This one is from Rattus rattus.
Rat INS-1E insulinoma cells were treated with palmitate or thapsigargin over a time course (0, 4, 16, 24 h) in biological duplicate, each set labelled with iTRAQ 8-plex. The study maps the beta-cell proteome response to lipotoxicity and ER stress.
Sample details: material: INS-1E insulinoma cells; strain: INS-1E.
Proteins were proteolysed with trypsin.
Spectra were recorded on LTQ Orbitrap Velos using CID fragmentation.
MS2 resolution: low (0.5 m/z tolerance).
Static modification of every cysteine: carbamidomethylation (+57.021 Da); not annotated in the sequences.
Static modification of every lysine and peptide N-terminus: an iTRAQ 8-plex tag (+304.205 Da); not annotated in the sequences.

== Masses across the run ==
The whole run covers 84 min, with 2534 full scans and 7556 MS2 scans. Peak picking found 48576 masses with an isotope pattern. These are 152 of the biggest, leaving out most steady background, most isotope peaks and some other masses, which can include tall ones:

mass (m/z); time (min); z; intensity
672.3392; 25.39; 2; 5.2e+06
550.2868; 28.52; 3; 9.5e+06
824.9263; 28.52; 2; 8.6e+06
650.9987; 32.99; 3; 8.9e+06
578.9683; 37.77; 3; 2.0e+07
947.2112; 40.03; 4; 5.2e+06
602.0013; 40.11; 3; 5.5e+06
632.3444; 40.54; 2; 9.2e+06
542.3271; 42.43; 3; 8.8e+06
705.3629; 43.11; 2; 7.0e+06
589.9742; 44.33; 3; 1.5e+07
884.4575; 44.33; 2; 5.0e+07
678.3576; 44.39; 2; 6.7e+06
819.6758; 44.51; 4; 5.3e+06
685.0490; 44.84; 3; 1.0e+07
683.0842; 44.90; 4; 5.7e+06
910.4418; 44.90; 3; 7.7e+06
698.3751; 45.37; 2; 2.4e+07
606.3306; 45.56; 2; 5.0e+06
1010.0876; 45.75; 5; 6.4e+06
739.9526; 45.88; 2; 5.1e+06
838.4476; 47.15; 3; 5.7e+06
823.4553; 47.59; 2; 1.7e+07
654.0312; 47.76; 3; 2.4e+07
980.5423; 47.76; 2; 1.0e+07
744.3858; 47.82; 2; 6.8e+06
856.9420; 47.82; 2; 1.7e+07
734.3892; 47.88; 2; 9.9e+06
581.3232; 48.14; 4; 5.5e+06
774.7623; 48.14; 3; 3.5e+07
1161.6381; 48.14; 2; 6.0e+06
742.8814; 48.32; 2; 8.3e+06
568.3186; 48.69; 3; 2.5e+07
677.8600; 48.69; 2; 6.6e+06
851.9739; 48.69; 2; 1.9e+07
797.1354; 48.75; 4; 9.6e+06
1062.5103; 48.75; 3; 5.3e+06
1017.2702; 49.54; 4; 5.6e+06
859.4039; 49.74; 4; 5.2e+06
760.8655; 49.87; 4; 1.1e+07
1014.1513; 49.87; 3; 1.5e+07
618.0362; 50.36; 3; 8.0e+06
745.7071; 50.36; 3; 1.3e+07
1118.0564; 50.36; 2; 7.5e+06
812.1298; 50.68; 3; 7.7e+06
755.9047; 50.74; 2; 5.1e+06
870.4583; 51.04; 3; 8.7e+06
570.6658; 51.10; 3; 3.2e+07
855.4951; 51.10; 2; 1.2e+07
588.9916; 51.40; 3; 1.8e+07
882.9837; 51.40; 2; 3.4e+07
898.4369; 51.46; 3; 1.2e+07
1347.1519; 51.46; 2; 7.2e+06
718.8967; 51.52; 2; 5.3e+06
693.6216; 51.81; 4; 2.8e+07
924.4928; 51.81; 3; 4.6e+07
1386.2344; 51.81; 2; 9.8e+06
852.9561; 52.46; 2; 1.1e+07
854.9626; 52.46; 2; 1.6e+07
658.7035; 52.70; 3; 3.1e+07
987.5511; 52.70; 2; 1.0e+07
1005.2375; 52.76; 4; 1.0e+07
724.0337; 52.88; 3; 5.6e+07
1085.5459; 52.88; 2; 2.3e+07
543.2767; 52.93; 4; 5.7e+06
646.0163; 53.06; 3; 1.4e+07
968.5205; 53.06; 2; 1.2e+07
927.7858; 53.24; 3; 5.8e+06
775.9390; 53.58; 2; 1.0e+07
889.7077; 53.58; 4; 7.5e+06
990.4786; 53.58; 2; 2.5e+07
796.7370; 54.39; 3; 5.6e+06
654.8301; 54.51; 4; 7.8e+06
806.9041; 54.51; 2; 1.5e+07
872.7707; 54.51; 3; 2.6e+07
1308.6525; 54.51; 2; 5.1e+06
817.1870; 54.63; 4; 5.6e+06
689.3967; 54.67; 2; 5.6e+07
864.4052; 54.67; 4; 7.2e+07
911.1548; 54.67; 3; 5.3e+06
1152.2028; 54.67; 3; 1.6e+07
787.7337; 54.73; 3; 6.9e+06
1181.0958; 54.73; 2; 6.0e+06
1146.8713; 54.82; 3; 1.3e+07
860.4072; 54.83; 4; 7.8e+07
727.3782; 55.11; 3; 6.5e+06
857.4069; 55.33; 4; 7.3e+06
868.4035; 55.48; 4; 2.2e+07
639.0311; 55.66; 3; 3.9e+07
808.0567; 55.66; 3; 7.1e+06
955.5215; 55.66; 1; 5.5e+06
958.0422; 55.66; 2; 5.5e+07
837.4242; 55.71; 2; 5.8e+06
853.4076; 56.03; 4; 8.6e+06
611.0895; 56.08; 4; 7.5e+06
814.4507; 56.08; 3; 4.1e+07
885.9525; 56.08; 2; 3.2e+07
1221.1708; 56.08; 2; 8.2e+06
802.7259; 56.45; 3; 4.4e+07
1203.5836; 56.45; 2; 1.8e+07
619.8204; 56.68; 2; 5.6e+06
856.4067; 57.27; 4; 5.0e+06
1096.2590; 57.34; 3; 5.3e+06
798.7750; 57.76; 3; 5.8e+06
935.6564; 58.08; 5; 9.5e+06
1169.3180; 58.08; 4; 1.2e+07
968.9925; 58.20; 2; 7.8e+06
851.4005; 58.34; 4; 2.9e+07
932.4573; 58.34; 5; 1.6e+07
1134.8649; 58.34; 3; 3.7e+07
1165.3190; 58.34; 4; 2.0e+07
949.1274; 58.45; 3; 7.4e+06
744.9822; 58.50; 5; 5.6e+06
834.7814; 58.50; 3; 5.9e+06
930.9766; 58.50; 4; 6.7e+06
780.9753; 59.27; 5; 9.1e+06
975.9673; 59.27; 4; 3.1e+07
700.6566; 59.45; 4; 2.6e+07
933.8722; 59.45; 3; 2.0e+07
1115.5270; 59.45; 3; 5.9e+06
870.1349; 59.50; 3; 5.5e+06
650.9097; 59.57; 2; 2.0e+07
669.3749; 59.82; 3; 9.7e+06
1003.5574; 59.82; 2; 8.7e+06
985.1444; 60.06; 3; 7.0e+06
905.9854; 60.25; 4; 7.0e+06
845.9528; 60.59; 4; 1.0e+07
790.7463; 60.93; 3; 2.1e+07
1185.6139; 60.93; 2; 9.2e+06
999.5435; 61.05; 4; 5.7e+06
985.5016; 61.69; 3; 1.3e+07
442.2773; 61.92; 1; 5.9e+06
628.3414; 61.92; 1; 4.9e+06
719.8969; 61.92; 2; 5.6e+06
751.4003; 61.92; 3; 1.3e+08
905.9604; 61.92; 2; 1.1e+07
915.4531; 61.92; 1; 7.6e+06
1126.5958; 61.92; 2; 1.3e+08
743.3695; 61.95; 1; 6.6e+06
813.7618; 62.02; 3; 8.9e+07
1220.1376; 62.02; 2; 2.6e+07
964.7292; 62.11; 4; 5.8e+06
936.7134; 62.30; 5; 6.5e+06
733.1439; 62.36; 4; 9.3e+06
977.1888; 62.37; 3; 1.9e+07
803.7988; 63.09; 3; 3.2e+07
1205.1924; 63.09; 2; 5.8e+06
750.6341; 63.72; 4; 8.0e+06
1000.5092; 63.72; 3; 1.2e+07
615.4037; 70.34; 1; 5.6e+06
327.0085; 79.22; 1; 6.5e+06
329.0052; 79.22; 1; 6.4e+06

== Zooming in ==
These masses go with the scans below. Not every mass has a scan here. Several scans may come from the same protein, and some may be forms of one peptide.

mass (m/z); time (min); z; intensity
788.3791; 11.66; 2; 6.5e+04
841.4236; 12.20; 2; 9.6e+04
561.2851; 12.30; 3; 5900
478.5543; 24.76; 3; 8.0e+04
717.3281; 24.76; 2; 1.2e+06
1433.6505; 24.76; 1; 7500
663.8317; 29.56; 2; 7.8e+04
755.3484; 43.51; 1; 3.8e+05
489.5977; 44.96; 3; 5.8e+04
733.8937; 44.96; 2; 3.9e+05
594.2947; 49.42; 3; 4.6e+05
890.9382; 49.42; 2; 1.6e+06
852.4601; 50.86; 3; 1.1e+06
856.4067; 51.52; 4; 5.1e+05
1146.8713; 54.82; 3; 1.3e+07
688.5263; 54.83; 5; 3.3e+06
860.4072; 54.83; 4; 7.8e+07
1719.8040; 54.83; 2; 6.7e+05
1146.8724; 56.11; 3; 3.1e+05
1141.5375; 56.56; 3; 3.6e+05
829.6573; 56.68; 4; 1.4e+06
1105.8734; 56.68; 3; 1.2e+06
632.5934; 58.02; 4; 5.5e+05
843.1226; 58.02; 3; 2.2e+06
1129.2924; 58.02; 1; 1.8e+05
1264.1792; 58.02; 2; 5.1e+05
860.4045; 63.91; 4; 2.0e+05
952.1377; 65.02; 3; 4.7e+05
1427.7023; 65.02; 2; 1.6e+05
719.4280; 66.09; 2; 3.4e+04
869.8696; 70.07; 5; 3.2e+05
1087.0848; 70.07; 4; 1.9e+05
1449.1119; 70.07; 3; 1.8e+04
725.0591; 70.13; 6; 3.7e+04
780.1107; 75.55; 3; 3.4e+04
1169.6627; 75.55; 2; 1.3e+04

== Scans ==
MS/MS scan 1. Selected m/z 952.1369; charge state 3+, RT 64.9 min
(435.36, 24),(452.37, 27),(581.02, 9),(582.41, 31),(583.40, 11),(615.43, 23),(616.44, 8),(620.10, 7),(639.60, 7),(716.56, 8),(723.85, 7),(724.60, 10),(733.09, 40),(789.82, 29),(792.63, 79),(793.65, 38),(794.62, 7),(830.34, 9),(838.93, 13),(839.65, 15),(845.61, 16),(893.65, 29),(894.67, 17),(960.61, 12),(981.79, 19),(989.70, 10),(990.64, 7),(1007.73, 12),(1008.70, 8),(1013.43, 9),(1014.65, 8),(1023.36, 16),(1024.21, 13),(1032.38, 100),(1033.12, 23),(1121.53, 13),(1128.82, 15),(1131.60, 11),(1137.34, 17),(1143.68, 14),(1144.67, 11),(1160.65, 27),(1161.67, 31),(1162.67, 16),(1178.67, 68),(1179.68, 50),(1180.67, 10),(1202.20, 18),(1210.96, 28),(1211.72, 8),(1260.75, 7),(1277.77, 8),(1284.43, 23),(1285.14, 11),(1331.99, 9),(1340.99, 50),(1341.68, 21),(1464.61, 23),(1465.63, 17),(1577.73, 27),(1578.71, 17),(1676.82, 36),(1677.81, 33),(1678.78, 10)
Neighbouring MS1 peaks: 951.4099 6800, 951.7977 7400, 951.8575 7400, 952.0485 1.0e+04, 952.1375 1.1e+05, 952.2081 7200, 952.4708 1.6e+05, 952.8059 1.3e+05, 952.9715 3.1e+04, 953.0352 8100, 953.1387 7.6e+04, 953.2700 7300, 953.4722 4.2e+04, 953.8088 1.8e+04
Ion assignments:
y3 +FIR: 435.36
y4 +F: 582.41
y6 +PI: 792.63
y7 +T: 893.65
y8 +N: 1007.73
y9 +N: 1121.53
y10 +G: 1178.67
y11 +V: 1277.77
y11(2+): 639.60
y20(2+): 1202.20
b1 +F: 452.37
b2 +Y: 615.43
b3 +T: 716.56
b4 +E: 845.61
b5 +D: 960.61
b7 +GN: 1131.60
b9 +W(diox)D: 1464.61
b9(2+): 733.09
b10 +L: 1577.73
b10(2+): 789.82
b11 +V: 1676.82
b11(2+): 838.93
b14(2+) +GNN: 981.79
b15(2+) +T: 1032.38
b17(2+) +PI: 1137.34
b18(2+) +F: 1210.96
b19(2+) +F: 1284.43
b20(2+) +I: 1340.99
y10-18: 1160.65
y10-17: 1161.67
y10-18(2+): 581.02
y11-17: 1260.75
y4 isotope: 583.40
b2 isotope: 616.44
y6 isotope: 793.65
y7 isotope: 894.67
y8 isotope: 1008.70
y10-17 isotope: 1162.67
y10 isotope: 1179.68
b9 isotope: 1465.63
b10 isotope: 1578.71
b11 isotope: 1677.81
Shortlist:
1. FYTEDGNW(diox)DLVGNNTPIFFIR, probability 85%
Source protein: Catalase (Cat, P04762, Rattus norvegicus)

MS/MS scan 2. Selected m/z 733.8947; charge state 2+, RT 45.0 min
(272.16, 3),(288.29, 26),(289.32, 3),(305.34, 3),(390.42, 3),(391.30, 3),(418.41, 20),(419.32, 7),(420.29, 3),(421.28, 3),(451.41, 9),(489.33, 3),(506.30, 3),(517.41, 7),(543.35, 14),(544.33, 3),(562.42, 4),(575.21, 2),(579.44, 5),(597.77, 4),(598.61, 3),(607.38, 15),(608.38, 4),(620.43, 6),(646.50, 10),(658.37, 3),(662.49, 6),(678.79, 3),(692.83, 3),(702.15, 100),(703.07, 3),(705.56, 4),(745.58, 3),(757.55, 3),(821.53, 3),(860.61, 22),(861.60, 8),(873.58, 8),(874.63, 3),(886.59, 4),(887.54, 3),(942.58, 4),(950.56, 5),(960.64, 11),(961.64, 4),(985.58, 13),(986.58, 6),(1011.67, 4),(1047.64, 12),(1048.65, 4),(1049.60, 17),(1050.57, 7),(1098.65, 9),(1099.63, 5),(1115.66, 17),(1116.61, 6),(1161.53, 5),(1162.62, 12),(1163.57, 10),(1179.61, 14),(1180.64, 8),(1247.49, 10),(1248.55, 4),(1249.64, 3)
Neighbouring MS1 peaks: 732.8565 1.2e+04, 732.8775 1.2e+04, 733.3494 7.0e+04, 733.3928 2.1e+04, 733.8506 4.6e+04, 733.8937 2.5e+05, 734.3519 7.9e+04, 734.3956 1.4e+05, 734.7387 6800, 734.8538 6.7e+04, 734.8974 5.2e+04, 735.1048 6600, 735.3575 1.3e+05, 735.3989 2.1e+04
Ion assignments:
y2 +LR: 288.29
y5 +GM(ox)D: 607.38
y7 +VD: 821.53
y8 +E: 950.56
y9 +V: 1049.60
b1 +I: 418.41
b2 +V: 517.41
b3 +E: 646.50
b4 +V: 745.58
b5 +D: 860.61
b8 +GM(ox)D: 1179.61
b7-17: 1047.64
b8-17: 1162.62
a1: 390.42
b1 isotope: 419.32
y5 isotope: 608.38
b5 isotope: 861.60
b7-17 isotope: 1048.65
y9 isotope: 1050.57
b8-17 isotope: 1163.57
b8 isotope: 1180.64
Shortlist:
1. IVEVDGM(ox)DLR, probability 99%
Source protein: Multiple PDZ domain protein (Mpdz, O55164, Rattus norvegicus)

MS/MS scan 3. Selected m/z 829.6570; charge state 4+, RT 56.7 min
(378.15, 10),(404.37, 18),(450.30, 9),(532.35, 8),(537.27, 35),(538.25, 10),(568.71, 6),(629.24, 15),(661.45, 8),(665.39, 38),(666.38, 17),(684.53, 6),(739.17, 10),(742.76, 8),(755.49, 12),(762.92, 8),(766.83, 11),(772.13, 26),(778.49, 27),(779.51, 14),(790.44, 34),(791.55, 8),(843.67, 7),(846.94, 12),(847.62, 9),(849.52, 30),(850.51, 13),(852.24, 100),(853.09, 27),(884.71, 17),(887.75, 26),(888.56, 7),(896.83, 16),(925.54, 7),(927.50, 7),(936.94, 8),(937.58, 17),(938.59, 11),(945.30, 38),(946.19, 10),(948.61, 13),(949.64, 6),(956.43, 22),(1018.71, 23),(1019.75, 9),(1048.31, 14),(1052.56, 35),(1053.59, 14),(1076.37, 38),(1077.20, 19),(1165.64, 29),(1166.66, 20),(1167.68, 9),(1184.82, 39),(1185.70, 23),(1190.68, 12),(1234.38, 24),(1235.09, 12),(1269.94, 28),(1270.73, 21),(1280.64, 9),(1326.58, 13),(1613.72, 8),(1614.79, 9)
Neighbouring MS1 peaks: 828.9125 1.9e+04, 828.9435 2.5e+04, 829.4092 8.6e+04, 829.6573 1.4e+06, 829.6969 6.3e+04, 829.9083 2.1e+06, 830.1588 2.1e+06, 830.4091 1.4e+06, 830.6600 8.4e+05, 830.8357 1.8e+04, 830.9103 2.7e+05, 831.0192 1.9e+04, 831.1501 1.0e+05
Ion assignments:
y3 +QFR: 450.30
y4 +S: 537.27
y5 +Q: 665.39
y6 +I: 778.49
y7 +A: 849.52
y8 +V: 948.61
y13(2+): 739.17
y15(2+) +PE: 852.24
y15(3+): 568.71
y16(2+) +A: 887.75
y17(2+) +D: 945.30
y18(2+) +M(ox): 1018.71
y19(2+) +D: 1076.37
y20(3+) +I: 755.49
b1 +V: 404.37
b2 +Q: 532.35
b3 +E: 661.45
b4 +E: 790.44
b5 +F: 937.58
b6 +D: 1052.56
b7 +I: 1165.64
b8 +D: 1280.64
b11 +M(ox)DA: 1613.72
b18(2+): 1184.82
b19(2+) +V: 1234.38
b20(2+) +A: 1269.94
b21(2+) +I: 1326.58
y4 isotope: 538.25
y5 isotope: 666.38
y6 isotope: 779.51
b4 isotope: 791.55
y7 isotope: 850.51
b5 isotope: 938.59
y8 isotope: 949.64
b6 isotope: 1053.59
b7 isotope: 1166.66
b11 isotope: 1614.79
Shortlist:
1. VQEEFDIDM(ox)DAPETERAAVAIQSQFR, probability 99%
Source protein: Calmodulin regulator protein PCP4 (Pcp4, P63055, Rattus norvegicus)

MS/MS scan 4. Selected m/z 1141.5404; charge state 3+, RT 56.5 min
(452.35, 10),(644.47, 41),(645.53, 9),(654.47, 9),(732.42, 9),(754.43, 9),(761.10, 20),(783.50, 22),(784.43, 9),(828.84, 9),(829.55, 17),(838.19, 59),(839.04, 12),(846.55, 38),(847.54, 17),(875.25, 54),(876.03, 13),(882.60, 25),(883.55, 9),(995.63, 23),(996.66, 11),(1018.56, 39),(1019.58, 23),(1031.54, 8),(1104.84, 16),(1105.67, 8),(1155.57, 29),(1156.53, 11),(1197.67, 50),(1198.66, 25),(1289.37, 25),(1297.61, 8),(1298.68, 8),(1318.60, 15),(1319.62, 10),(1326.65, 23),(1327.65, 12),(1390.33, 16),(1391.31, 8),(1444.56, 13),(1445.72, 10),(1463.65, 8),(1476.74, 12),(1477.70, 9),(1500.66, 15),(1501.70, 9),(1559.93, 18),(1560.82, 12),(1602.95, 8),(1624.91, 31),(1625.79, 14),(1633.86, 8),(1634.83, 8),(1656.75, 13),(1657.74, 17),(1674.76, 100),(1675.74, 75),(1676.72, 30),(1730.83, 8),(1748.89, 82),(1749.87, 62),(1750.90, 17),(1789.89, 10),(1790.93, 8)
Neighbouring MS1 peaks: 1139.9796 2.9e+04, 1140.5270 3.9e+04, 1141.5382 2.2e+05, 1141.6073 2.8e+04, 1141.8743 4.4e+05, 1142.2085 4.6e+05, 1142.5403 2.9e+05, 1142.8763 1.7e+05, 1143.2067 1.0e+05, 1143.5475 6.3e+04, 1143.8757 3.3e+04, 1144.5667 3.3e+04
Ion assignments:
y5: 644.47
y7 +SD: 846.55
y9 +GD: 1018.56
y10 +H: 1155.57
y11 +Y: 1318.60
y13 +GT: 1476.74
y15 +PT: 1674.76
y15(2+): 838.19
y16 +D: 1789.89
b1 +F: 452.35
b2 +W(ox): 654.47
b3 +E: 783.50
b4 +V: 882.60
b5 +I: 995.63
b7 +SD: 1197.67
b8 +E: 1326.65
b9 +H: 1463.65
b9(2+): 732.42
b10(2+) +G: 761.10
b11 +I: 1633.86
b12 +D: 1748.89
b12(2+): 875.25
b20(2+): 1289.37
b22(2+) +SD: 1390.33
b26(2+): 1624.91
b12-18: 1730.83
y5 isotope: 645.53
b3 isotope: 784.43
y7 isotope: 847.54
b4 isotope: 883.55
b5 isotope: 996.66
y9 isotope: 1019.58
y10 isotope: 1156.53
b7 isotope: 1198.66
y11 isotope: 1319.62
b8 isotope: 1327.65
y13 isotope: 1477.70
b11 isotope: 1634.83
y15 isotope: 1675.74
b12 isotope: 1749.87
y16 isotope: 1790.93
Shortlist:
1. FW(ox)EVISDEHGIDPTGTYHGDSDLQLDR, probability 75%
Source protein: Tubulin beta-5 chain (Tubb5, P69897, Rattus norvegicus), if the peptide is right

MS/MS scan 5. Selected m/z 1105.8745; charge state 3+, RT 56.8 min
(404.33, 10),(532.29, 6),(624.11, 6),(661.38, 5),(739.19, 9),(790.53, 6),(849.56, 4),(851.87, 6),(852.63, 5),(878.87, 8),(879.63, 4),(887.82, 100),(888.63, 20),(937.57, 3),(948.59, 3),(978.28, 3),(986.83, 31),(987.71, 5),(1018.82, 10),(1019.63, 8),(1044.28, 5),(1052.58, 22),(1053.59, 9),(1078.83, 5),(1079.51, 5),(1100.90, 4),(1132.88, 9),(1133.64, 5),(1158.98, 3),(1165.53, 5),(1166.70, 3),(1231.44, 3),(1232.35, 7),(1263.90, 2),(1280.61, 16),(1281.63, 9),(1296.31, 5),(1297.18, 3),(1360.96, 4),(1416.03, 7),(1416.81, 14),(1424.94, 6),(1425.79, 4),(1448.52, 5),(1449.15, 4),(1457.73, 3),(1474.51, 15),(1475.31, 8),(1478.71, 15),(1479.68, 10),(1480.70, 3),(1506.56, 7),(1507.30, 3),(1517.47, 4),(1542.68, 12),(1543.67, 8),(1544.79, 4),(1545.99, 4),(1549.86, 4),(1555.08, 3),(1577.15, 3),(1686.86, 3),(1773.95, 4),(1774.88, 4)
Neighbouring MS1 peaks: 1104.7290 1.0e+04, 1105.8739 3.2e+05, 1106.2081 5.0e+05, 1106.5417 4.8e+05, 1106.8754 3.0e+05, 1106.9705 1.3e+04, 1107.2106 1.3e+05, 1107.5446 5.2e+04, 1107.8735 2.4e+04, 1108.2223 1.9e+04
The same neutral mass as scan 3, at another charge and at about the same time. Recurring here: that scan's b6, b7, b8, y7, y8, y13(2+), y16(2+) and y18(2+).
Ion assignments:
y7: 849.56
y8 +V: 948.59
y13(2+): 739.19
y16 +APE: 1773.95
y16(2+): 887.82
y18(2+) +M(ox)D: 1018.82
y20(2+) +ID: 1132.88
y22(2+) +FD: 1263.90
b1 +V: 404.33
b2 +Q: 532.29
b3 +E: 661.38
b4 +E: 790.53
b5 +F: 937.57
b6 +D: 1052.58
b7 +I: 1165.53
b8 +D: 1280.61
b10 +M(ox)D: 1542.68
b6 isotope: 1053.59
b7 isotope: 1166.70
b8 isotope: 1281.63
b10 isotope: 1543.67
y16 isotope: 1774.88
Shortlist:
1. VQEEFDIDM(ox)DAPETERAAVAIQSQFR, probability 99%
Source protein: Calmodulin regulator protein PCP4 (Pcp4, P63055, Rattus norvegicus)

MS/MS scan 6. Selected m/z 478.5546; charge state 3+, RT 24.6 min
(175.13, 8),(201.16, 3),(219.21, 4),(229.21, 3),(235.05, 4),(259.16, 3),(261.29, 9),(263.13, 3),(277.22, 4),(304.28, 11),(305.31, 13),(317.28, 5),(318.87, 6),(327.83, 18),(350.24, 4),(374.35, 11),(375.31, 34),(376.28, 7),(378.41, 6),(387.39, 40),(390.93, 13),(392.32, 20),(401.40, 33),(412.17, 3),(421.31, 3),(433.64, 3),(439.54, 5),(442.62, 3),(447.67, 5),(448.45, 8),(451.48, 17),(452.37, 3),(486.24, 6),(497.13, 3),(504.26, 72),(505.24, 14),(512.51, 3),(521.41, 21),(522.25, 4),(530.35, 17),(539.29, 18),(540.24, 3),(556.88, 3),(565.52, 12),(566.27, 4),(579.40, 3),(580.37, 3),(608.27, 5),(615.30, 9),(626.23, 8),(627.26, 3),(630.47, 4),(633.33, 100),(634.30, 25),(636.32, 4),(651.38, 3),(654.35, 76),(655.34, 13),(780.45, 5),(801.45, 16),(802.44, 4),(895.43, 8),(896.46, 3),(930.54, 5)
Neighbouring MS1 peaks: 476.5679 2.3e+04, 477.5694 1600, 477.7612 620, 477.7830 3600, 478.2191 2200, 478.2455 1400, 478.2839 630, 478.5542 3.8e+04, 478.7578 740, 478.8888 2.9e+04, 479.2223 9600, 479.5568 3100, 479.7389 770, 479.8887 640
Ion assignments:
y1 +R: 175.13
y2 +E: 304.28
y3 +A: 375.31
y4 +E: 504.26
y5 +E: 633.33
y5(2+): 317.28
y6 +F: 780.45
y6(2+): 390.93
y7 +D: 895.43
y7(2+): 448.45
b1 +S: 392.32
b2 +M(ox): 539.29
b3 +D: 654.35
b3(2+): 327.83
b4 +F: 801.45
b4(2+): 401.40
b5 +E: 930.54
b6(2+) +E: 530.35
b8(2+) +AE: 630.47
y4-18: 486.24
y5-18: 615.30
b3-18: 636.32
b6-18(2+) or b2-18: 521.41
y3 isotope: 376.28
y4 isotope: 505.24
b2 isotope: 540.24
y5 isotope: 634.30
b3 isotope: 655.34
b4 isotope: 802.44
y7 isotope: 896.46
Shortlist:
1. SM(ox)DFEEAER, probability 99%
Source protein: Thioredoxin-like protein 1 (Txnl1, Q920J4, Rattus norvegicus)

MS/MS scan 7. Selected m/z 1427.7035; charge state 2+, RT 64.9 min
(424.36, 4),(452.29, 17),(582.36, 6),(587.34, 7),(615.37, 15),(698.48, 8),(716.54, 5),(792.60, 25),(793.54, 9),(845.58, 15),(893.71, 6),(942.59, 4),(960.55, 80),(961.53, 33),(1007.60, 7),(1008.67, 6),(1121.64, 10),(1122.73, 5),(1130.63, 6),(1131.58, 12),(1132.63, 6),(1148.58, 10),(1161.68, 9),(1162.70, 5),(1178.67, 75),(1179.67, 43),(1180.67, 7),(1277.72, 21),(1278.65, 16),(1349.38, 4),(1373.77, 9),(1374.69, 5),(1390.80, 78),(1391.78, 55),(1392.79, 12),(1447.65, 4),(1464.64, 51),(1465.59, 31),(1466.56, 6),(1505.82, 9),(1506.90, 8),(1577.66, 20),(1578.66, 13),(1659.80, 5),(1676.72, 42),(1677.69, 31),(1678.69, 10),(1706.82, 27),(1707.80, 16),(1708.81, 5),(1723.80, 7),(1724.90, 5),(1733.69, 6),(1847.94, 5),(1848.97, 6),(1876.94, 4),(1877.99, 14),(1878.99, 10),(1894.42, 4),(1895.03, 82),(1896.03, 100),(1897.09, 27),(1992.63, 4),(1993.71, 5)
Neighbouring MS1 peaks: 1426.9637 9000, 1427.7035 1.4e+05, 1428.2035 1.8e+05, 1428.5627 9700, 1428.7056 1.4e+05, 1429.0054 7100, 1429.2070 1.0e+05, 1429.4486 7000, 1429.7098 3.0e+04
The same neutral mass as scan 1, in a different charge state and at about the same time. Recurring here: scan 1's b11, y4, y6, y7, y8, y9, y10 and y11.
Ion assignments:
y4: 582.36
y6 +PI: 792.60
y7 +T: 893.71
y8 +N: 1007.60
y9 +N: 1121.64
y10 +G: 1178.67
y11 +V: 1277.72
y12 +L: 1390.80
y13 +D: 1505.82
y14 +W(diox): 1723.80
y16 +GN: 1895.03
b1 +F: 452.29
b2 +Y: 615.37
b3 +T: 716.54
b4 +E: 845.58
b5 +D: 960.55
b7 +GN: 1131.58
b9 +W(diox)D: 1464.64
b10 +L: 1577.66
b11 +V: 1676.72
b12 +G: 1733.69
b13 +N: 1847.94
y10-17: 1161.68
y12-17: 1373.77
y14-17: 1706.82
y16-18: 1876.94
y16-17: 1877.99
b3-18: 698.48
b5-18: 942.59
b9-17: 1447.65
b11-17: 1659.80
a1: 424.36
a2: 587.34
y6 isotope: 793.54
b5 isotope: 961.53
y8 isotope: 1008.67
y9 isotope: 1122.73
b7 isotope: 1132.63
y10-17 isotope: 1162.70
y10 isotope: 1179.67
y11 isotope: 1278.65
y12-17 isotope: 1374.69
y12 isotope: 1391.78
b9 isotope: 1465.59
y13 isotope: 1506.90
b10 isotope: 1578.66
b11 isotope: 1677.69
y14-17 isotope: 1707.80
y14 isotope: 1724.90
b13 isotope: 1848.97
y16-17 isotope: 1878.99
y16 isotope: 1896.03
Shortlist:
1. FYTEDGNW(diox)DLVGNNTPIFFIR, probability 90%
Source protein: Catalase (Cat, P04762, Rattus norvegicus)

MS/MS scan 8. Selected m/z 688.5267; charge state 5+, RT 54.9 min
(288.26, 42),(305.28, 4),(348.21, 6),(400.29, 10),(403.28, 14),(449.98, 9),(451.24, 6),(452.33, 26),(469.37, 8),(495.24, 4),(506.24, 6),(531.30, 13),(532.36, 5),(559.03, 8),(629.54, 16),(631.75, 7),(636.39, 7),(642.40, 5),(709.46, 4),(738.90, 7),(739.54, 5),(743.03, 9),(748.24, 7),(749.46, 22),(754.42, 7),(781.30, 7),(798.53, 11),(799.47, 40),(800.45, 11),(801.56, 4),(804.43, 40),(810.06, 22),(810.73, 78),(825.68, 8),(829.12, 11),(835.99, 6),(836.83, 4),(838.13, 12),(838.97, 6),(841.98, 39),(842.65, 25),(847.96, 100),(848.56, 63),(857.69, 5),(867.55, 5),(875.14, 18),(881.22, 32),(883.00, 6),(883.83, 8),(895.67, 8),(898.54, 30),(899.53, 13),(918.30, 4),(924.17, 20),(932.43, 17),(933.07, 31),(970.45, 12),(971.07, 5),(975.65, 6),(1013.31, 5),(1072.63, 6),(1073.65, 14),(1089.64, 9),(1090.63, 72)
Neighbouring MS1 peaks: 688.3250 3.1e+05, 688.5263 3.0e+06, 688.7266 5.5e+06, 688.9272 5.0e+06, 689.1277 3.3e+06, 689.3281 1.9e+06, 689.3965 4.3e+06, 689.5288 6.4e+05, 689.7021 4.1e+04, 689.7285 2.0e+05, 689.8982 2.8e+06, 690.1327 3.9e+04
Ion assignments:
y3 +LDR: 403.28
y4 +Q: 531.30
y13(2+): 738.90
y15(2+) +PT: 838.13
y16(2+) +D: 895.67
y20(3+): 743.03
y22(3+) +SD: 810.06
y23(3+) +I: 847.96
y24(3+) +V: 881.22
y25(3+) +E: 924.17
b1 +F: 452.33
b3 +W(diox)E: 799.47
b3(2+): 400.29
b4 +V: 898.54
b4(2+): 449.98
b11(2+): 825.68
b12(2+) +D: 883.00
b22(3+): 932.43
b23(3+) +L: 970.45
y15-18(2+): 829.12
a2: 642.40
y4 isotope: 532.36
b3 isotope: 800.45
b4 isotope: 899.53
Shortlist:
1. FW(diox)EVISDEHGIDPTGTYHGDSDLQLDR, probability 85%
Source protein: Tubulin beta-5 chain (Tubb5, P69897, Rattus norvegicus)

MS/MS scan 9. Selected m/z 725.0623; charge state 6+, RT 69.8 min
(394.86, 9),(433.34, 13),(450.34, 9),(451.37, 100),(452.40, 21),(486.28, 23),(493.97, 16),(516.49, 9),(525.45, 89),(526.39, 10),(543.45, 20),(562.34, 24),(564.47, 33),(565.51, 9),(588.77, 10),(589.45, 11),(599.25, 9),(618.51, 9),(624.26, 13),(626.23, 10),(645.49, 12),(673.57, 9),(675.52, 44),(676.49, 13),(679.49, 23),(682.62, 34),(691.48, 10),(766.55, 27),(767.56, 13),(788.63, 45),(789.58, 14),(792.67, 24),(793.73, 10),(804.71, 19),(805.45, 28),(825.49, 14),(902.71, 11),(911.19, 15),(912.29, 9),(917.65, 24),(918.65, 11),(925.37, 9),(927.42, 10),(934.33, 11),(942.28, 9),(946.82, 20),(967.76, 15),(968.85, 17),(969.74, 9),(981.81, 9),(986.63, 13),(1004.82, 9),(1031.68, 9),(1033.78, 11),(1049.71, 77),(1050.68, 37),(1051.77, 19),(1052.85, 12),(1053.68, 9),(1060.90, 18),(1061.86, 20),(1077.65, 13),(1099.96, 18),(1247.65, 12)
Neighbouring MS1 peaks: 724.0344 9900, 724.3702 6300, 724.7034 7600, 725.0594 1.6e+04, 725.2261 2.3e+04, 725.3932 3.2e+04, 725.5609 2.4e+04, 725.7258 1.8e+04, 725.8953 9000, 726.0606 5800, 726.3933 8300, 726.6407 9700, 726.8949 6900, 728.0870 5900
Ion assignments:
y1 +K: 451.37
y2 +L: 564.47
y3 +D: 679.49
y4 +S: 766.55
y7 +PSV: 1049.71
y7(2+): 525.45
b1 +Q: 433.34
b2 +E: 562.34
b3 +L: 675.52
b4 +I: 788.63
b5 +E: 917.65
b6 +C: 1077.65
y7-18: 1031.68
y1 isotope: 452.40
y2 isotope: 565.51
b3 isotope: 676.49
y4 isotope: 767.56
b4 isotope: 789.58
b5 isotope: 918.65
y7 isotope: 1050.68
Shortlist:
1. QELIECVANSDEQLGELFLEEKIPSVSDLK, probability 90%
Source protein: Elongation factor G, mitochondrial (Gfm1, Q07803, Rattus norvegicus)

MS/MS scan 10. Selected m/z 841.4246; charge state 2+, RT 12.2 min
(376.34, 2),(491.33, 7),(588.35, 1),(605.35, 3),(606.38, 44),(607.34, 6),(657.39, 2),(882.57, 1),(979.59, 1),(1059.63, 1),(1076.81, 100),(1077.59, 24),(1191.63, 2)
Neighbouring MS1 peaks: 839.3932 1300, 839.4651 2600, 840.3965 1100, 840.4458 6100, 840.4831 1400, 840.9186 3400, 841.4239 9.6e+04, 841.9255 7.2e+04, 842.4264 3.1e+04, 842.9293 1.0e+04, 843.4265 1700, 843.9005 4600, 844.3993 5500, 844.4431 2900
Ion assignments:
y5: 657.39
y8 +PPQ: 979.59
y9 +P: 1076.81
y10 +D: 1191.63
b1 +A: 376.34
b2 +D: 491.33
b3 +D: 606.38
y9-17: 1059.63
b3-18: 588.35
b3 isotope: 607.34
Shortlist:
1. ADDPPPQPQQER, probability 99%
Source protein: HECT and RLD domain containing E3 ubiquitin protein ligase family member 1 (Herc1, A0A0G2JTT6, Rattus norvegicus)

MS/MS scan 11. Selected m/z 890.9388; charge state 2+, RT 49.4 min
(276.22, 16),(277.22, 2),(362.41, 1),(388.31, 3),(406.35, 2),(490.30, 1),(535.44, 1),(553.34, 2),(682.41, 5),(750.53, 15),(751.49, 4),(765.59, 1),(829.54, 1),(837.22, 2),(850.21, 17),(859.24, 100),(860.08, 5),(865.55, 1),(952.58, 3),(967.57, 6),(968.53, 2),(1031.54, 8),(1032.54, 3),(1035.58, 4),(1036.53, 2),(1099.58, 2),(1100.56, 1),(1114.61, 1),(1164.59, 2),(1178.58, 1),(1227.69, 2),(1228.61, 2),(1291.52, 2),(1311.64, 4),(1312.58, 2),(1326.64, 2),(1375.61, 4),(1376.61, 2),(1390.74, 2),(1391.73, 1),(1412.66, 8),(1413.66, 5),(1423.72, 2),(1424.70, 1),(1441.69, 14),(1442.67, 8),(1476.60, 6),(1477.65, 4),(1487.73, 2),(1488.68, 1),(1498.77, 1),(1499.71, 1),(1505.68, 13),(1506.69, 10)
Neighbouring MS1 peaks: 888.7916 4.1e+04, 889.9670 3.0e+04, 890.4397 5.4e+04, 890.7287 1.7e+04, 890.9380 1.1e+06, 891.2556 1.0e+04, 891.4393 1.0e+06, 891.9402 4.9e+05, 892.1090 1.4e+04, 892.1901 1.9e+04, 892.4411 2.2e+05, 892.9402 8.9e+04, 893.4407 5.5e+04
Ion assignments:
y2 +TR: 276.22
y6: 750.53
y8 +SD: 952.58
y11 +FEM(ox): 1375.61
b3 +TFE: 682.41
b6 +M(ox)SD: 1031.54
b7 +F: 1178.58
b8 +I: 1291.52
b9 +V: 1390.74
b10 +D: 1505.68
y6 isotope: 751.49
b6 isotope: 1032.54
y11 isotope: 1376.61
b9 isotope: 1391.73
b10 isotope: 1506.69
Shortlist:
1. TFEM(ox)SDFIVDTR, probability 99%
Source protein: Filamin B (Flnb, A0A0G2JXT8, Rattus norvegicus)

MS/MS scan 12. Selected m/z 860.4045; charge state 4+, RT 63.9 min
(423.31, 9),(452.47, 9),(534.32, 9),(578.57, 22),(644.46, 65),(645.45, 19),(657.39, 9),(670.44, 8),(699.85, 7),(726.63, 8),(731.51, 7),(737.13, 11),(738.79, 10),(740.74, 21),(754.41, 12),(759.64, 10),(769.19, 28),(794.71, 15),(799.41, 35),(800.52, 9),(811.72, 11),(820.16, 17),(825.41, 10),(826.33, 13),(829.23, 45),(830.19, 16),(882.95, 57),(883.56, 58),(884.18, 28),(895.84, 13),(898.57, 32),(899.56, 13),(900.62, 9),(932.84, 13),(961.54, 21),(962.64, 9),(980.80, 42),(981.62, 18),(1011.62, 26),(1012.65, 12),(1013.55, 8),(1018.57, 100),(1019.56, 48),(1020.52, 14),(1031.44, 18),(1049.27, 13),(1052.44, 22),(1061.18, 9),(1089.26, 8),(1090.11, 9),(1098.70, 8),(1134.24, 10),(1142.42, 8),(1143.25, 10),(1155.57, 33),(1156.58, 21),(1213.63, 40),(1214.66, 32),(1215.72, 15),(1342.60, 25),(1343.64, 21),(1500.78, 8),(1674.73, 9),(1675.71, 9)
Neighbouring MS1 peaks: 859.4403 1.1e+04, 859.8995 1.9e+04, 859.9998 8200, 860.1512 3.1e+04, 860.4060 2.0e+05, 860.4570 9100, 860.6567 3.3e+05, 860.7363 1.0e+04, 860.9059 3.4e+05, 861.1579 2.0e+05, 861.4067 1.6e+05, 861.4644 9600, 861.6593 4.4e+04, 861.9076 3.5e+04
Same neutral mass as scan 8, at another charge, but 9 min later. Shared peaks include that scan's b1, b3, b4, b11(2+), b12(2+), b22(3+), y13(2+) and y16(2+).
Ion assignments:
y5: 644.46
y8 +DSD: 961.54
y9 +G: 1018.57
y10 +H: 1155.57
y10(2+): 578.57
y13(2+) +GTY: 738.79
y15 +PT: 1674.73
y16(2+) +D: 895.84
y18(2+) +GI: 980.80
y19(2+) +H: 1049.27
y19(3+): 699.85
b1 +F: 452.47
b2 +W(diox): 670.44
b3 +E: 799.41
b4 +V: 898.57
b5 +I: 1011.62
b6 +S: 1098.70
b7 +D: 1213.63
b8 +E: 1342.60
b9(2+) +H: 740.74
b10(2+) +G: 769.19
b11(2+) +I: 825.41
b12(2+) +D: 882.95
b16(2+): 1061.18
b17(2+) +Y: 1142.42
b22(3+): 932.84
b26(3+): 1089.26
b9-18(2+): 731.51
y5 isotope: 645.45
b3 isotope: 800.52
b4 isotope: 899.56
y8 isotope: 962.64
b5 isotope: 1012.65
y9 isotope: 1019.56
y10 isotope: 1156.58
b8 isotope: 1343.64
y15 isotope: 1675.71
Shortlist:
1. FW(diox)EVISDEHGIDPTGTYHGDSDLQLDR, probability 90%
Source protein: Tubulin beta-5 chain (Tubb5, P69897, Rattus norvegicus)

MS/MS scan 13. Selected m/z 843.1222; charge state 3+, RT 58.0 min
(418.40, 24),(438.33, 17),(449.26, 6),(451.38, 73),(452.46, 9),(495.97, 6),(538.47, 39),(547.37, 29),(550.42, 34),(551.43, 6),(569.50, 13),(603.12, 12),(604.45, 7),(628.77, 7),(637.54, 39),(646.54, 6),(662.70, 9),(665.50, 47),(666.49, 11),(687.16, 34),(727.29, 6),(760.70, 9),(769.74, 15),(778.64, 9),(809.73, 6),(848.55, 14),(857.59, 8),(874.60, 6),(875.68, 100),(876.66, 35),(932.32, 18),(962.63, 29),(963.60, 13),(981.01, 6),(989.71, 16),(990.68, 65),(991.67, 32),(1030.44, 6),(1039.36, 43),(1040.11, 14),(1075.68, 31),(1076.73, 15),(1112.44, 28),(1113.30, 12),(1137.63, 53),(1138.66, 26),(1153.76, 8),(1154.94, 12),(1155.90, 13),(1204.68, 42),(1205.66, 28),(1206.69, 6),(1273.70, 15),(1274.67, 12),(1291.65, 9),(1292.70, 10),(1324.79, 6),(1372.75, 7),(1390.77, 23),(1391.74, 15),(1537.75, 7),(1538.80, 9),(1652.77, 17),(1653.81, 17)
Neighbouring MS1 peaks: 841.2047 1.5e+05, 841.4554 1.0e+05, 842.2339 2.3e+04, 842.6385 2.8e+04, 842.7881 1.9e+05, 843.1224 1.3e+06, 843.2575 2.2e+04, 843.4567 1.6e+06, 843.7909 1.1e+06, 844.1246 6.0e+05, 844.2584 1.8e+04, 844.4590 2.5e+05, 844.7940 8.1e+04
Ion assignments:
y1 +K: 451.38
y2 +V: 550.42
y3 +D: 665.50
y4 +I: 778.64
y5(2+) +P: 438.33
y6 +D: 990.68
y6(2+): 495.97
y7 +M(ox): 1137.63
y7(2+): 569.50
y9(2+) +SV: 662.70
y10(2+) +E: 727.29
b1 +L: 418.40
b2 +E: 547.37
b3 +G: 604.45
b5 +PF: 848.55
b6 +N: 962.63
b7 +I: 1075.68
b7(2+): 538.47
b8 +E: 1204.68
b8(2+): 603.12
b9 +S: 1291.65
b9(2+): 646.54
b10 +V: 1390.77
b11 +M(ox): 1537.75
b11(2+): 769.74
b12 +D: 1652.77
b14(2+) +PI: 932.32
b15(2+) +D: 989.71
b16(2+) +V: 1039.36
y5-18: 857.59
b9-18: 1273.70
b9-18(2+): 637.54
b10-18: 1372.75
b10-18(2+): 687.16
b11-18(2+): 760.70
y5 or b13(2+): 875.68
y1 isotope: 452.46
y2 isotope: 551.43
y3 isotope: 666.49
b6 isotope: 963.60
y6 isotope: 991.67
b7 isotope: 1076.73
y7 isotope: 1138.66
b8 isotope: 1205.66
b9-18 isotope: 1274.67
b10 isotope: 1391.74
b12 isotope: 1653.81
Shortlist:
1. LEGPFNIESVM(ox)DPIDVK, probability 99%
Source protein: Glypican 6 (Gpc6, A0ABK0M181, Rattus norvegicus)

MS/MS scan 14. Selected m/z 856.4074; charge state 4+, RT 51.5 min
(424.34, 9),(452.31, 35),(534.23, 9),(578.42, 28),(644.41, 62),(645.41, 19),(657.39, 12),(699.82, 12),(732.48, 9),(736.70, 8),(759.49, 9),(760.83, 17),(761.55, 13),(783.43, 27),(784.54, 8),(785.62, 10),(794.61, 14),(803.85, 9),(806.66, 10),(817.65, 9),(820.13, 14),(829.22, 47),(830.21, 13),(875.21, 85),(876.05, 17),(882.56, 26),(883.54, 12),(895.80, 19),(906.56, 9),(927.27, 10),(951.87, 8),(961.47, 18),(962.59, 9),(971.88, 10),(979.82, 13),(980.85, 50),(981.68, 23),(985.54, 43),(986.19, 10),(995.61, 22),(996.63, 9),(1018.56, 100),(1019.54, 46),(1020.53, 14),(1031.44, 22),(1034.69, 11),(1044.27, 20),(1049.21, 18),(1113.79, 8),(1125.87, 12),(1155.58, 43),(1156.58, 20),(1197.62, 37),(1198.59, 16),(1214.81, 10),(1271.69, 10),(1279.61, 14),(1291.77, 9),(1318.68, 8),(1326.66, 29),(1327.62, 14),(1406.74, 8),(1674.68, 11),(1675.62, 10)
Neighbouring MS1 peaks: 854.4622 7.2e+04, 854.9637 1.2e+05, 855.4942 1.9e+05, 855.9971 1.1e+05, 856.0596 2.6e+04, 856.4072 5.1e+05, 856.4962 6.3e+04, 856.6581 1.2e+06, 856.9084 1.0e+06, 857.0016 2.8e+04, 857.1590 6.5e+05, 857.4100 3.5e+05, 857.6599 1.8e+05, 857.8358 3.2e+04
Compared with scan 12, the neutral mass is about 15.99 Da lighter. Recurring here: that scan's y9, y10, y10(2+), y15, y16(2+), y18(2+), y19(2+) and y19(3+). Moved by the same mass: that scan's b3 to 783.43, b4 to 882.56, b5 to 995.61, b7 to 1197.62, b8 to 1326.66.
Ion assignments:
y5: 644.41
y6 +D: 759.49
y8 +DS: 961.47
y9 +G: 1018.56
y10 +H: 1155.58
y10(2+): 578.42
y11 +Y: 1318.68
y15: 1674.68
y16(2+) +D: 895.80
y17(2+) +I: 951.87
y18(2+) +G: 980.85
y19(2+) +H: 1049.21
y19(3+): 699.82
y20(2+) +E: 1113.79
y22(2+) +SD: 1214.81
b1 +F: 452.31
b3 +W(ox)E: 783.43
b4 +V: 882.56
b5 +I: 995.61
b7 +SD: 1197.62
b8 +E: 1326.66
b9(2+) +H: 732.48
b10(2+) +G: 760.83
b11(2+) +I: 817.65
b12(2+) +D: 875.21
b22(3+): 927.27
y20-18(3+): 736.70
b16-18(2+): 1044.27
a1: 424.34
y5 isotope: 645.41
b3 isotope: 784.54
b4 isotope: 883.54
y8 isotope: 962.59
b5 isotope: 996.63
y9 isotope: 1019.54
y10 isotope: 1156.58
b7 isotope: 1198.59
b8 isotope: 1327.62
y15 isotope: 1675.62
Shortlist:
1. FW(ox)EVISDEHGIDPTGTYHGDSDLQLDR, probability 75%
Source protein: Tubulin beta-5 chain (Tubb5, P69897, Rattus norvegicus), if the peptide is right

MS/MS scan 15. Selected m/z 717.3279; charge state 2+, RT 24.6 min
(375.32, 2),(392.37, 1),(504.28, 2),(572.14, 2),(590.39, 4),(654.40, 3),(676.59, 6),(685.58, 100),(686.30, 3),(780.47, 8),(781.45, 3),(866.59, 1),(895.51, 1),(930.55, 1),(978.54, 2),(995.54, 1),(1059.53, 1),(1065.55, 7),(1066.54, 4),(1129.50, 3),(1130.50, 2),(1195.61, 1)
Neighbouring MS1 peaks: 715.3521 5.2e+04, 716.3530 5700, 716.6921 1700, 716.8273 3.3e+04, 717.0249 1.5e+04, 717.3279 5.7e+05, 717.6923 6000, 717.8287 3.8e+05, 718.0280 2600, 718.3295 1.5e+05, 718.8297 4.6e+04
Same neutral mass as scan 6, in a different charge state and at about the same time. Shared peaks include that scan's b1, b3, b5, y3, y4 and y6.
Ion assignments:
y3 +AER: 375.32
y4 +E: 504.28
y6 +FE: 780.47
b1 +S: 392.37
b3 +M(ox)D: 654.40
b5 +FE: 930.55
b6 +E: 1059.53
y6 isotope: 781.45
Shortlist:
1. SM(ox)DFEEAER, probability 90%
Source protein: Thioredoxin-like protein 1 (Txnl1, Q920J4, Rattus norvegicus)

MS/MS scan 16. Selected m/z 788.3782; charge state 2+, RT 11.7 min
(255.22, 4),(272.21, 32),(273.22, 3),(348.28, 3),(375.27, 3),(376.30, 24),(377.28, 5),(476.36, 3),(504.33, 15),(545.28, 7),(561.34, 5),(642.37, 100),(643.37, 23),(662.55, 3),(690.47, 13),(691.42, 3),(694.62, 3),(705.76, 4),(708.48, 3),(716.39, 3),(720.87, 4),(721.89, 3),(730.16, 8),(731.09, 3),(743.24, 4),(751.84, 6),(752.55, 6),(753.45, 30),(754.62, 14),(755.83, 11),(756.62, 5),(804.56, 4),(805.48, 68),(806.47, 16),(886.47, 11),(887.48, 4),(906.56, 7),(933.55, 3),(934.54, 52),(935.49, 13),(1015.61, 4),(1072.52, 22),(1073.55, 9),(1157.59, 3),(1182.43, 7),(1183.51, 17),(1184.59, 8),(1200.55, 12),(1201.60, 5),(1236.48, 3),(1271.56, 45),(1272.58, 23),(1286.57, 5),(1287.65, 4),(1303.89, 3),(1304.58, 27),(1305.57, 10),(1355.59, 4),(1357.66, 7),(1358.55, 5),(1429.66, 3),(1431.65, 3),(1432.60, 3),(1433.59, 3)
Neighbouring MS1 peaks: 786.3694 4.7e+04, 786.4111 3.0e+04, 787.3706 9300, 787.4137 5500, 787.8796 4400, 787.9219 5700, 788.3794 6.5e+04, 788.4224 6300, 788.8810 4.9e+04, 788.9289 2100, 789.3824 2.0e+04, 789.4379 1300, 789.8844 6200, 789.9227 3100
Ion assignments:
y2 +PR: 272.21
y5 +GSE: 545.28
y6 +P: 642.37
y8 +DE: 886.47
y9 +E: 1015.61
y10 +G: 1072.52
y11 +Q: 1200.55
b1 +A: 376.30
b2 +Q: 504.33
b3 +G: 561.34
b4 +E: 690.47
b5 +D: 805.48
b6 +E: 934.54
b10: 1304.58
y2-17: 255.22
y7-18: 753.45
y11-17: 1183.51
b9-18: 1157.59
b10-18: 1286.57
a1: 348.28
a2: 476.36
a4: 662.55
a6: 906.56
b1 isotope: 377.28
y6 isotope: 643.37
b4 isotope: 691.42
y7-18 isotope: 754.62
b5 isotope: 806.47
y8 isotope: 887.48
b6 isotope: 935.49
y10 isotope: 1073.55
y11-17 isotope: 1184.59
y11 isotope: 1201.60
b10 isotope: 1305.57
Shortlist:
1. AQGEDEPGSEPR, probability 99%
Source protein: RCC1 domain containing 1 (Rccd1, A0ABK0LYV3, Rattus norvegicus)

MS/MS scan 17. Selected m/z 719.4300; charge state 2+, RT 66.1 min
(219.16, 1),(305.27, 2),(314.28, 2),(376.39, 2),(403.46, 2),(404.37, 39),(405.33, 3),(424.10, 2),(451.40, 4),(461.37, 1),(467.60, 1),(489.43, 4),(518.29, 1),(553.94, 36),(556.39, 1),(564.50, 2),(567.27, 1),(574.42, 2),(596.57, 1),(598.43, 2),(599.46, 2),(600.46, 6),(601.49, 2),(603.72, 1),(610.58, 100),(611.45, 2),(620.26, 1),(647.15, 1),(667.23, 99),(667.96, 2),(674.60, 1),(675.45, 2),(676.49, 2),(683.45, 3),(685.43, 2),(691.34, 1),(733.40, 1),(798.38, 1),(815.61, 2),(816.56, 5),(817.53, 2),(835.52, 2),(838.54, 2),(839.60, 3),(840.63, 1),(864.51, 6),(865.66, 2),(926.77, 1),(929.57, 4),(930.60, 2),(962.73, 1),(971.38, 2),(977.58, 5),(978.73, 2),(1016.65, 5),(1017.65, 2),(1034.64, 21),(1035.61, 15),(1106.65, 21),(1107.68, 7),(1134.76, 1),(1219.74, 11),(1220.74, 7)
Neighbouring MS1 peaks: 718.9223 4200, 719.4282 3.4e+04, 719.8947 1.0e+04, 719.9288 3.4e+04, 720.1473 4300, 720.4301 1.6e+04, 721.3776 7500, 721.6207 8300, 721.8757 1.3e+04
Ion assignments:
y7: 838.54
y9 +PV: 1034.64
b1 +V: 404.37
b3 +PV: 600.46
b5 +TY: 864.51
b6 +L: 977.58
b7 +E: 1106.65
b8 +L: 1219.74
y9-18: 1016.65
b4-18: 683.45
b1 isotope: 405.33
b3 isotope: 601.49
b5 isotope: 865.66
b6 isotope: 978.73
y9-18 isotope: 1017.65
y9 isotope: 1035.61
b7 isotope: 1107.68
b8 isotope: 1220.74
Shortlist:
1. VPVTYLELLS, probability 99%
Source protein: Endophilin-B2 (Sh3glb2, Q5PPJ9, Rattus norvegicus)

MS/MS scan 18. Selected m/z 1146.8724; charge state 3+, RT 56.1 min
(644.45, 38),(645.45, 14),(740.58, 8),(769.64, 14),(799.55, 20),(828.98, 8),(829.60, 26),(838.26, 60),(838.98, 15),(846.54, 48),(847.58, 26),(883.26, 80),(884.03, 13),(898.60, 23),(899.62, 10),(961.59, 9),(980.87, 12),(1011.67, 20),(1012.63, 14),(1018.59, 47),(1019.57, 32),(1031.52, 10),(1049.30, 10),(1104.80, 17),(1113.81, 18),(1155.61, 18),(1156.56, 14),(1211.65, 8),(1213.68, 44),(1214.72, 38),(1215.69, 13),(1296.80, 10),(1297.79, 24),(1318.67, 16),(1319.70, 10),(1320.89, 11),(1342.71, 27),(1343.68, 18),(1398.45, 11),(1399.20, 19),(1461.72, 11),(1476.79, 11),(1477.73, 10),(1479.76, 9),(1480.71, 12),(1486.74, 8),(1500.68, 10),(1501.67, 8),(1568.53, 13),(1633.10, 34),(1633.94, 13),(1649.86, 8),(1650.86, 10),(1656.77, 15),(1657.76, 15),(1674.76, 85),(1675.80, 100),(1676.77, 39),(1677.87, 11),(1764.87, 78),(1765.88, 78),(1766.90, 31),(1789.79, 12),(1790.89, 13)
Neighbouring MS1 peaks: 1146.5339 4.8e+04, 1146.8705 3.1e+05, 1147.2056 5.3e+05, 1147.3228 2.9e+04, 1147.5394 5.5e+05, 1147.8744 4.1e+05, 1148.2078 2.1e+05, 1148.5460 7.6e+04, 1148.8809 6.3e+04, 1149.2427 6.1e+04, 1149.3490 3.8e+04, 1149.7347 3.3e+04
The same neutral mass as scan 8, in a different charge state. Recurring here: that scan's b3, b4, b12(2+) and y15(2+).
Ion assignments:
y5: 644.45
y7 +SD: 846.54
y8 +D: 961.59
y9 +G: 1018.59
y10 +H: 1155.61
y11 +Y: 1318.67
y13 +GT: 1476.79
y15 +PT: 1674.76
y15(2+): 838.26
y16 +D: 1789.79
y18(2+) +GI: 980.87
y19(2+) +H: 1049.30
y20(2+) +E: 1113.81
y24(2+): 1320.89
b3 +FW(diox)E: 799.55
b4 +V: 898.60
b5 +I: 1011.67
b7 +SD: 1213.68
b8 +E: 1342.71
b9 +H: 1479.76
b9(2+): 740.58
b11 +GI: 1649.86
b12 +D: 1764.87
b12(2+): 883.26
b22(2+): 1398.45
b26(2+): 1633.10
y15-18(2+): 828.98
b9-18: 1461.72
y5 isotope: 645.45
y7 isotope: 847.58
b4 isotope: 899.62
b5 isotope: 1012.63
y9 isotope: 1019.57
y10 isotope: 1156.56
y11 isotope: 1319.70
b8 isotope: 1343.68
y13 isotope: 1477.73
b11 isotope: 1650.86
y15 isotope: 1675.80
b12 isotope: 1765.88
y16 isotope: 1790.89
Shortlist:
1. FW(diox)EVISDEHGIDPTGTYHGDSDLQLDR, probability 85%
Source protein: Tubulin beta-5 chain (Tubb5, P69897, Rattus norvegicus)

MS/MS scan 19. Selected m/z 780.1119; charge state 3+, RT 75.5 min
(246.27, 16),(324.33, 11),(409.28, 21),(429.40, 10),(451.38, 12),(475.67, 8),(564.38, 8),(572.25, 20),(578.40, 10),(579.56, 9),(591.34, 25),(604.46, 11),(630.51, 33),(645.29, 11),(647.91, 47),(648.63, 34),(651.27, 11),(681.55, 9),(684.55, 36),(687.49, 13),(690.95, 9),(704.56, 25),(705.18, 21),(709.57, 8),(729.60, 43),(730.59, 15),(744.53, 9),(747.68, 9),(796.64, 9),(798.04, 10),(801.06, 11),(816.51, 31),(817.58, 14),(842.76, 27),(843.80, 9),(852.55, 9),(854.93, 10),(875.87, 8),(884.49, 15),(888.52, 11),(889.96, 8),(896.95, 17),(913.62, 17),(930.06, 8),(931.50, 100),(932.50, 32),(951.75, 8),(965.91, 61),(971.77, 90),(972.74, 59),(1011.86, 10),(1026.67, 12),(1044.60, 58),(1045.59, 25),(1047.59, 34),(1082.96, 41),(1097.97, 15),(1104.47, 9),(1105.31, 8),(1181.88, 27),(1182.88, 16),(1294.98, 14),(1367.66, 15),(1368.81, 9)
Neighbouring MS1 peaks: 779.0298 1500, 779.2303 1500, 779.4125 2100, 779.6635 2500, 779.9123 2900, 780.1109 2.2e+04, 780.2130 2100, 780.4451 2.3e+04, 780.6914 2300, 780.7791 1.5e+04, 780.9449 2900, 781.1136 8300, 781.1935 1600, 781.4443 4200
Ion assignments:
y2 +AR: 246.27
y3 +Y: 409.28
y4 +Y: 572.25
y5 +D: 687.49
y6 +E: 816.51
y7 +D: 931.50
y8 +I: 1044.60
y11 +PLL: 1367.66
y11(2+): 684.55
y14(2+) +VIE: 854.93
b3 +ILV: 630.51
b4 +V: 729.60
b5 +I: 842.76
b6 +E: 971.77
b8 +PL: 1181.88
b9 +L: 1294.98
b9(2+): 647.91
b10(2+) +I: 704.56
b14(2+): 965.91
b15(2+) +Y: 1047.59
b16(2+) +A: 1082.96
y13-18(2+): 796.64
b4 isotope: 730.59
y6 isotope: 817.58
b5 isotope: 843.80
y7 isotope: 932.50
b6 isotope: 972.74
y8 isotope: 1045.59
b8 isotope: 1182.88
y11 isotope: 1368.81
Shortlist:
1. ILVVIEPLLIDEDYYAR, probability 99%
Source protein: Splicing factor 3B subunit 1 (Sf3b1, G3V7T6, Rattus norvegicus)

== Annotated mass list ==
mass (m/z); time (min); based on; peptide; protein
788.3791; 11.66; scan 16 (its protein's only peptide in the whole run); AQGEDEPGSEPR; Rccd1 (rests on one peptide)
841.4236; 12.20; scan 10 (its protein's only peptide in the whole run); ADDPPPQPQQER; Herc1 (rests on one peptide)
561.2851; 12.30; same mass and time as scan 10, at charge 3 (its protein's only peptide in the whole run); ADDPPPQPQQER; Herc1 (rests on one peptide)
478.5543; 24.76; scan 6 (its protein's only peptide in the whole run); SM(ox)DFEEAER; Txnl1 (rests on one peptide)
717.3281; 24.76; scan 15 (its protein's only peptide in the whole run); SM(ox)DFEEAER; Txnl1 (rests on one peptide)
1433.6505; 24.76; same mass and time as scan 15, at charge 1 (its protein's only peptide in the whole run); SM(ox)DFEEAER; Txnl1 (rests on one peptide)
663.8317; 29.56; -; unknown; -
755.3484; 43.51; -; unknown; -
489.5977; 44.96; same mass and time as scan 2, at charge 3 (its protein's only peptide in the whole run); IVEVDGM(ox)DLR; Mpdz (rests on one peptide)
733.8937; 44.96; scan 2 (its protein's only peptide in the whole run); IVEVDGM(ox)DLR; Mpdz (rests on one peptide)
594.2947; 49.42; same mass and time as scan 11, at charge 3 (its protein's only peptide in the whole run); TFEM(ox)SDFIVDTR; Flnb (rests on one peptide)
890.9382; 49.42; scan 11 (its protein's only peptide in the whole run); TFEM(ox)SDFIVDTR; Flnb (rests on one peptide)
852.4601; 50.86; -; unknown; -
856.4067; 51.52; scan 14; FW(ox)EVISDEHGIDPTGTYHGDSDLQLDR (uncertain); Tubb5, if the peptide is right
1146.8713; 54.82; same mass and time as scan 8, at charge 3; FW(diox)EVISDEHGIDPTGTYHGDSDLQLDR; Tubb5
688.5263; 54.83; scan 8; FW(diox)EVISDEHGIDPTGTYHGDSDLQLDR; Tubb5
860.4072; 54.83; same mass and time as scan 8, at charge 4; FW(diox)EVISDEHGIDPTGTYHGDSDLQLDR; Tubb5
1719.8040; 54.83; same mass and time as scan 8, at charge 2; FW(diox)EVISDEHGIDPTGTYHGDSDLQLDR; Tubb5
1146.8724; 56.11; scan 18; FW(diox)EVISDEHGIDPTGTYHGDSDLQLDR; Tubb5
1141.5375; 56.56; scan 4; FW(ox)EVISDEHGIDPTGTYHGDSDLQLDR (uncertain); Tubb5, if the peptide is right
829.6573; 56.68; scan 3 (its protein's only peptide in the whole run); VQEEFDIDM(ox)DAPETERAAVAIQSQFR; Pcp4 (rests on one peptide)
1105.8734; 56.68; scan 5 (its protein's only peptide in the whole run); VQEEFDIDM(ox)DAPETERAAVAIQSQFR; Pcp4 (rests on one peptide)
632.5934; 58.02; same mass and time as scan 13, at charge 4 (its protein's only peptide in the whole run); LEGPFNIESVM(ox)DPIDVK; Gpc6 (rests on one peptide)
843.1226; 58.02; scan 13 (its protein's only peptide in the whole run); LEGPFNIESVM(ox)DPIDVK; Gpc6 (rests on one peptide)
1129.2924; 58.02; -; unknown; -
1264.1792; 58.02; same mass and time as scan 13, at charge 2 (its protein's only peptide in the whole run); LEGPFNIESVM(ox)DPIDVK; Gpc6 (rests on one peptide)
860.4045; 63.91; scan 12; FW(diox)EVISDEHGIDPTGTYHGDSDLQLDR; Tubb5
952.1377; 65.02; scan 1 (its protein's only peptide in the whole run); FYTEDGNW(diox)DLVGNNTPIFFIR; Cat (rests on one peptide)
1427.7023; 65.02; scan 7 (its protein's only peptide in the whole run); FYTEDGNW(diox)DLVGNNTPIFFIR; Cat (rests on one peptide)
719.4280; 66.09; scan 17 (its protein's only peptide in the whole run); VPVTYLELLS; Sh3glb2 (rests on one peptide)
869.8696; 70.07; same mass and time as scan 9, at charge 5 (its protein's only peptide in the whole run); QELIECVANSDEQLGELFLEEKIPSVSDLK; Gfm1 (rests on one peptide)
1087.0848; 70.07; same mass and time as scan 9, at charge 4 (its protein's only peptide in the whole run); QELIECVANSDEQLGELFLEEKIPSVSDLK; Gfm1 (rests on one peptide)
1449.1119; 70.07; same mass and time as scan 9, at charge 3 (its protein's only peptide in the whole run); QELIECVANSDEQLGELFLEEKIPSVSDLK; Gfm1 (rests on one peptide)
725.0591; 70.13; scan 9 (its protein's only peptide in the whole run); QELIECVANSDEQLGELFLEEKIPSVSDLK; Gfm1 (rests on one peptide)
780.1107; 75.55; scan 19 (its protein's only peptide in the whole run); ILVVIEPLLIDEDYYAR; Sf3b1 (rests on one peptide)
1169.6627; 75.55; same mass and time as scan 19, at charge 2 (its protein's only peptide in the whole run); ILVVIEPLLIDEDYYAR; Sf3b1 (rests on one peptide)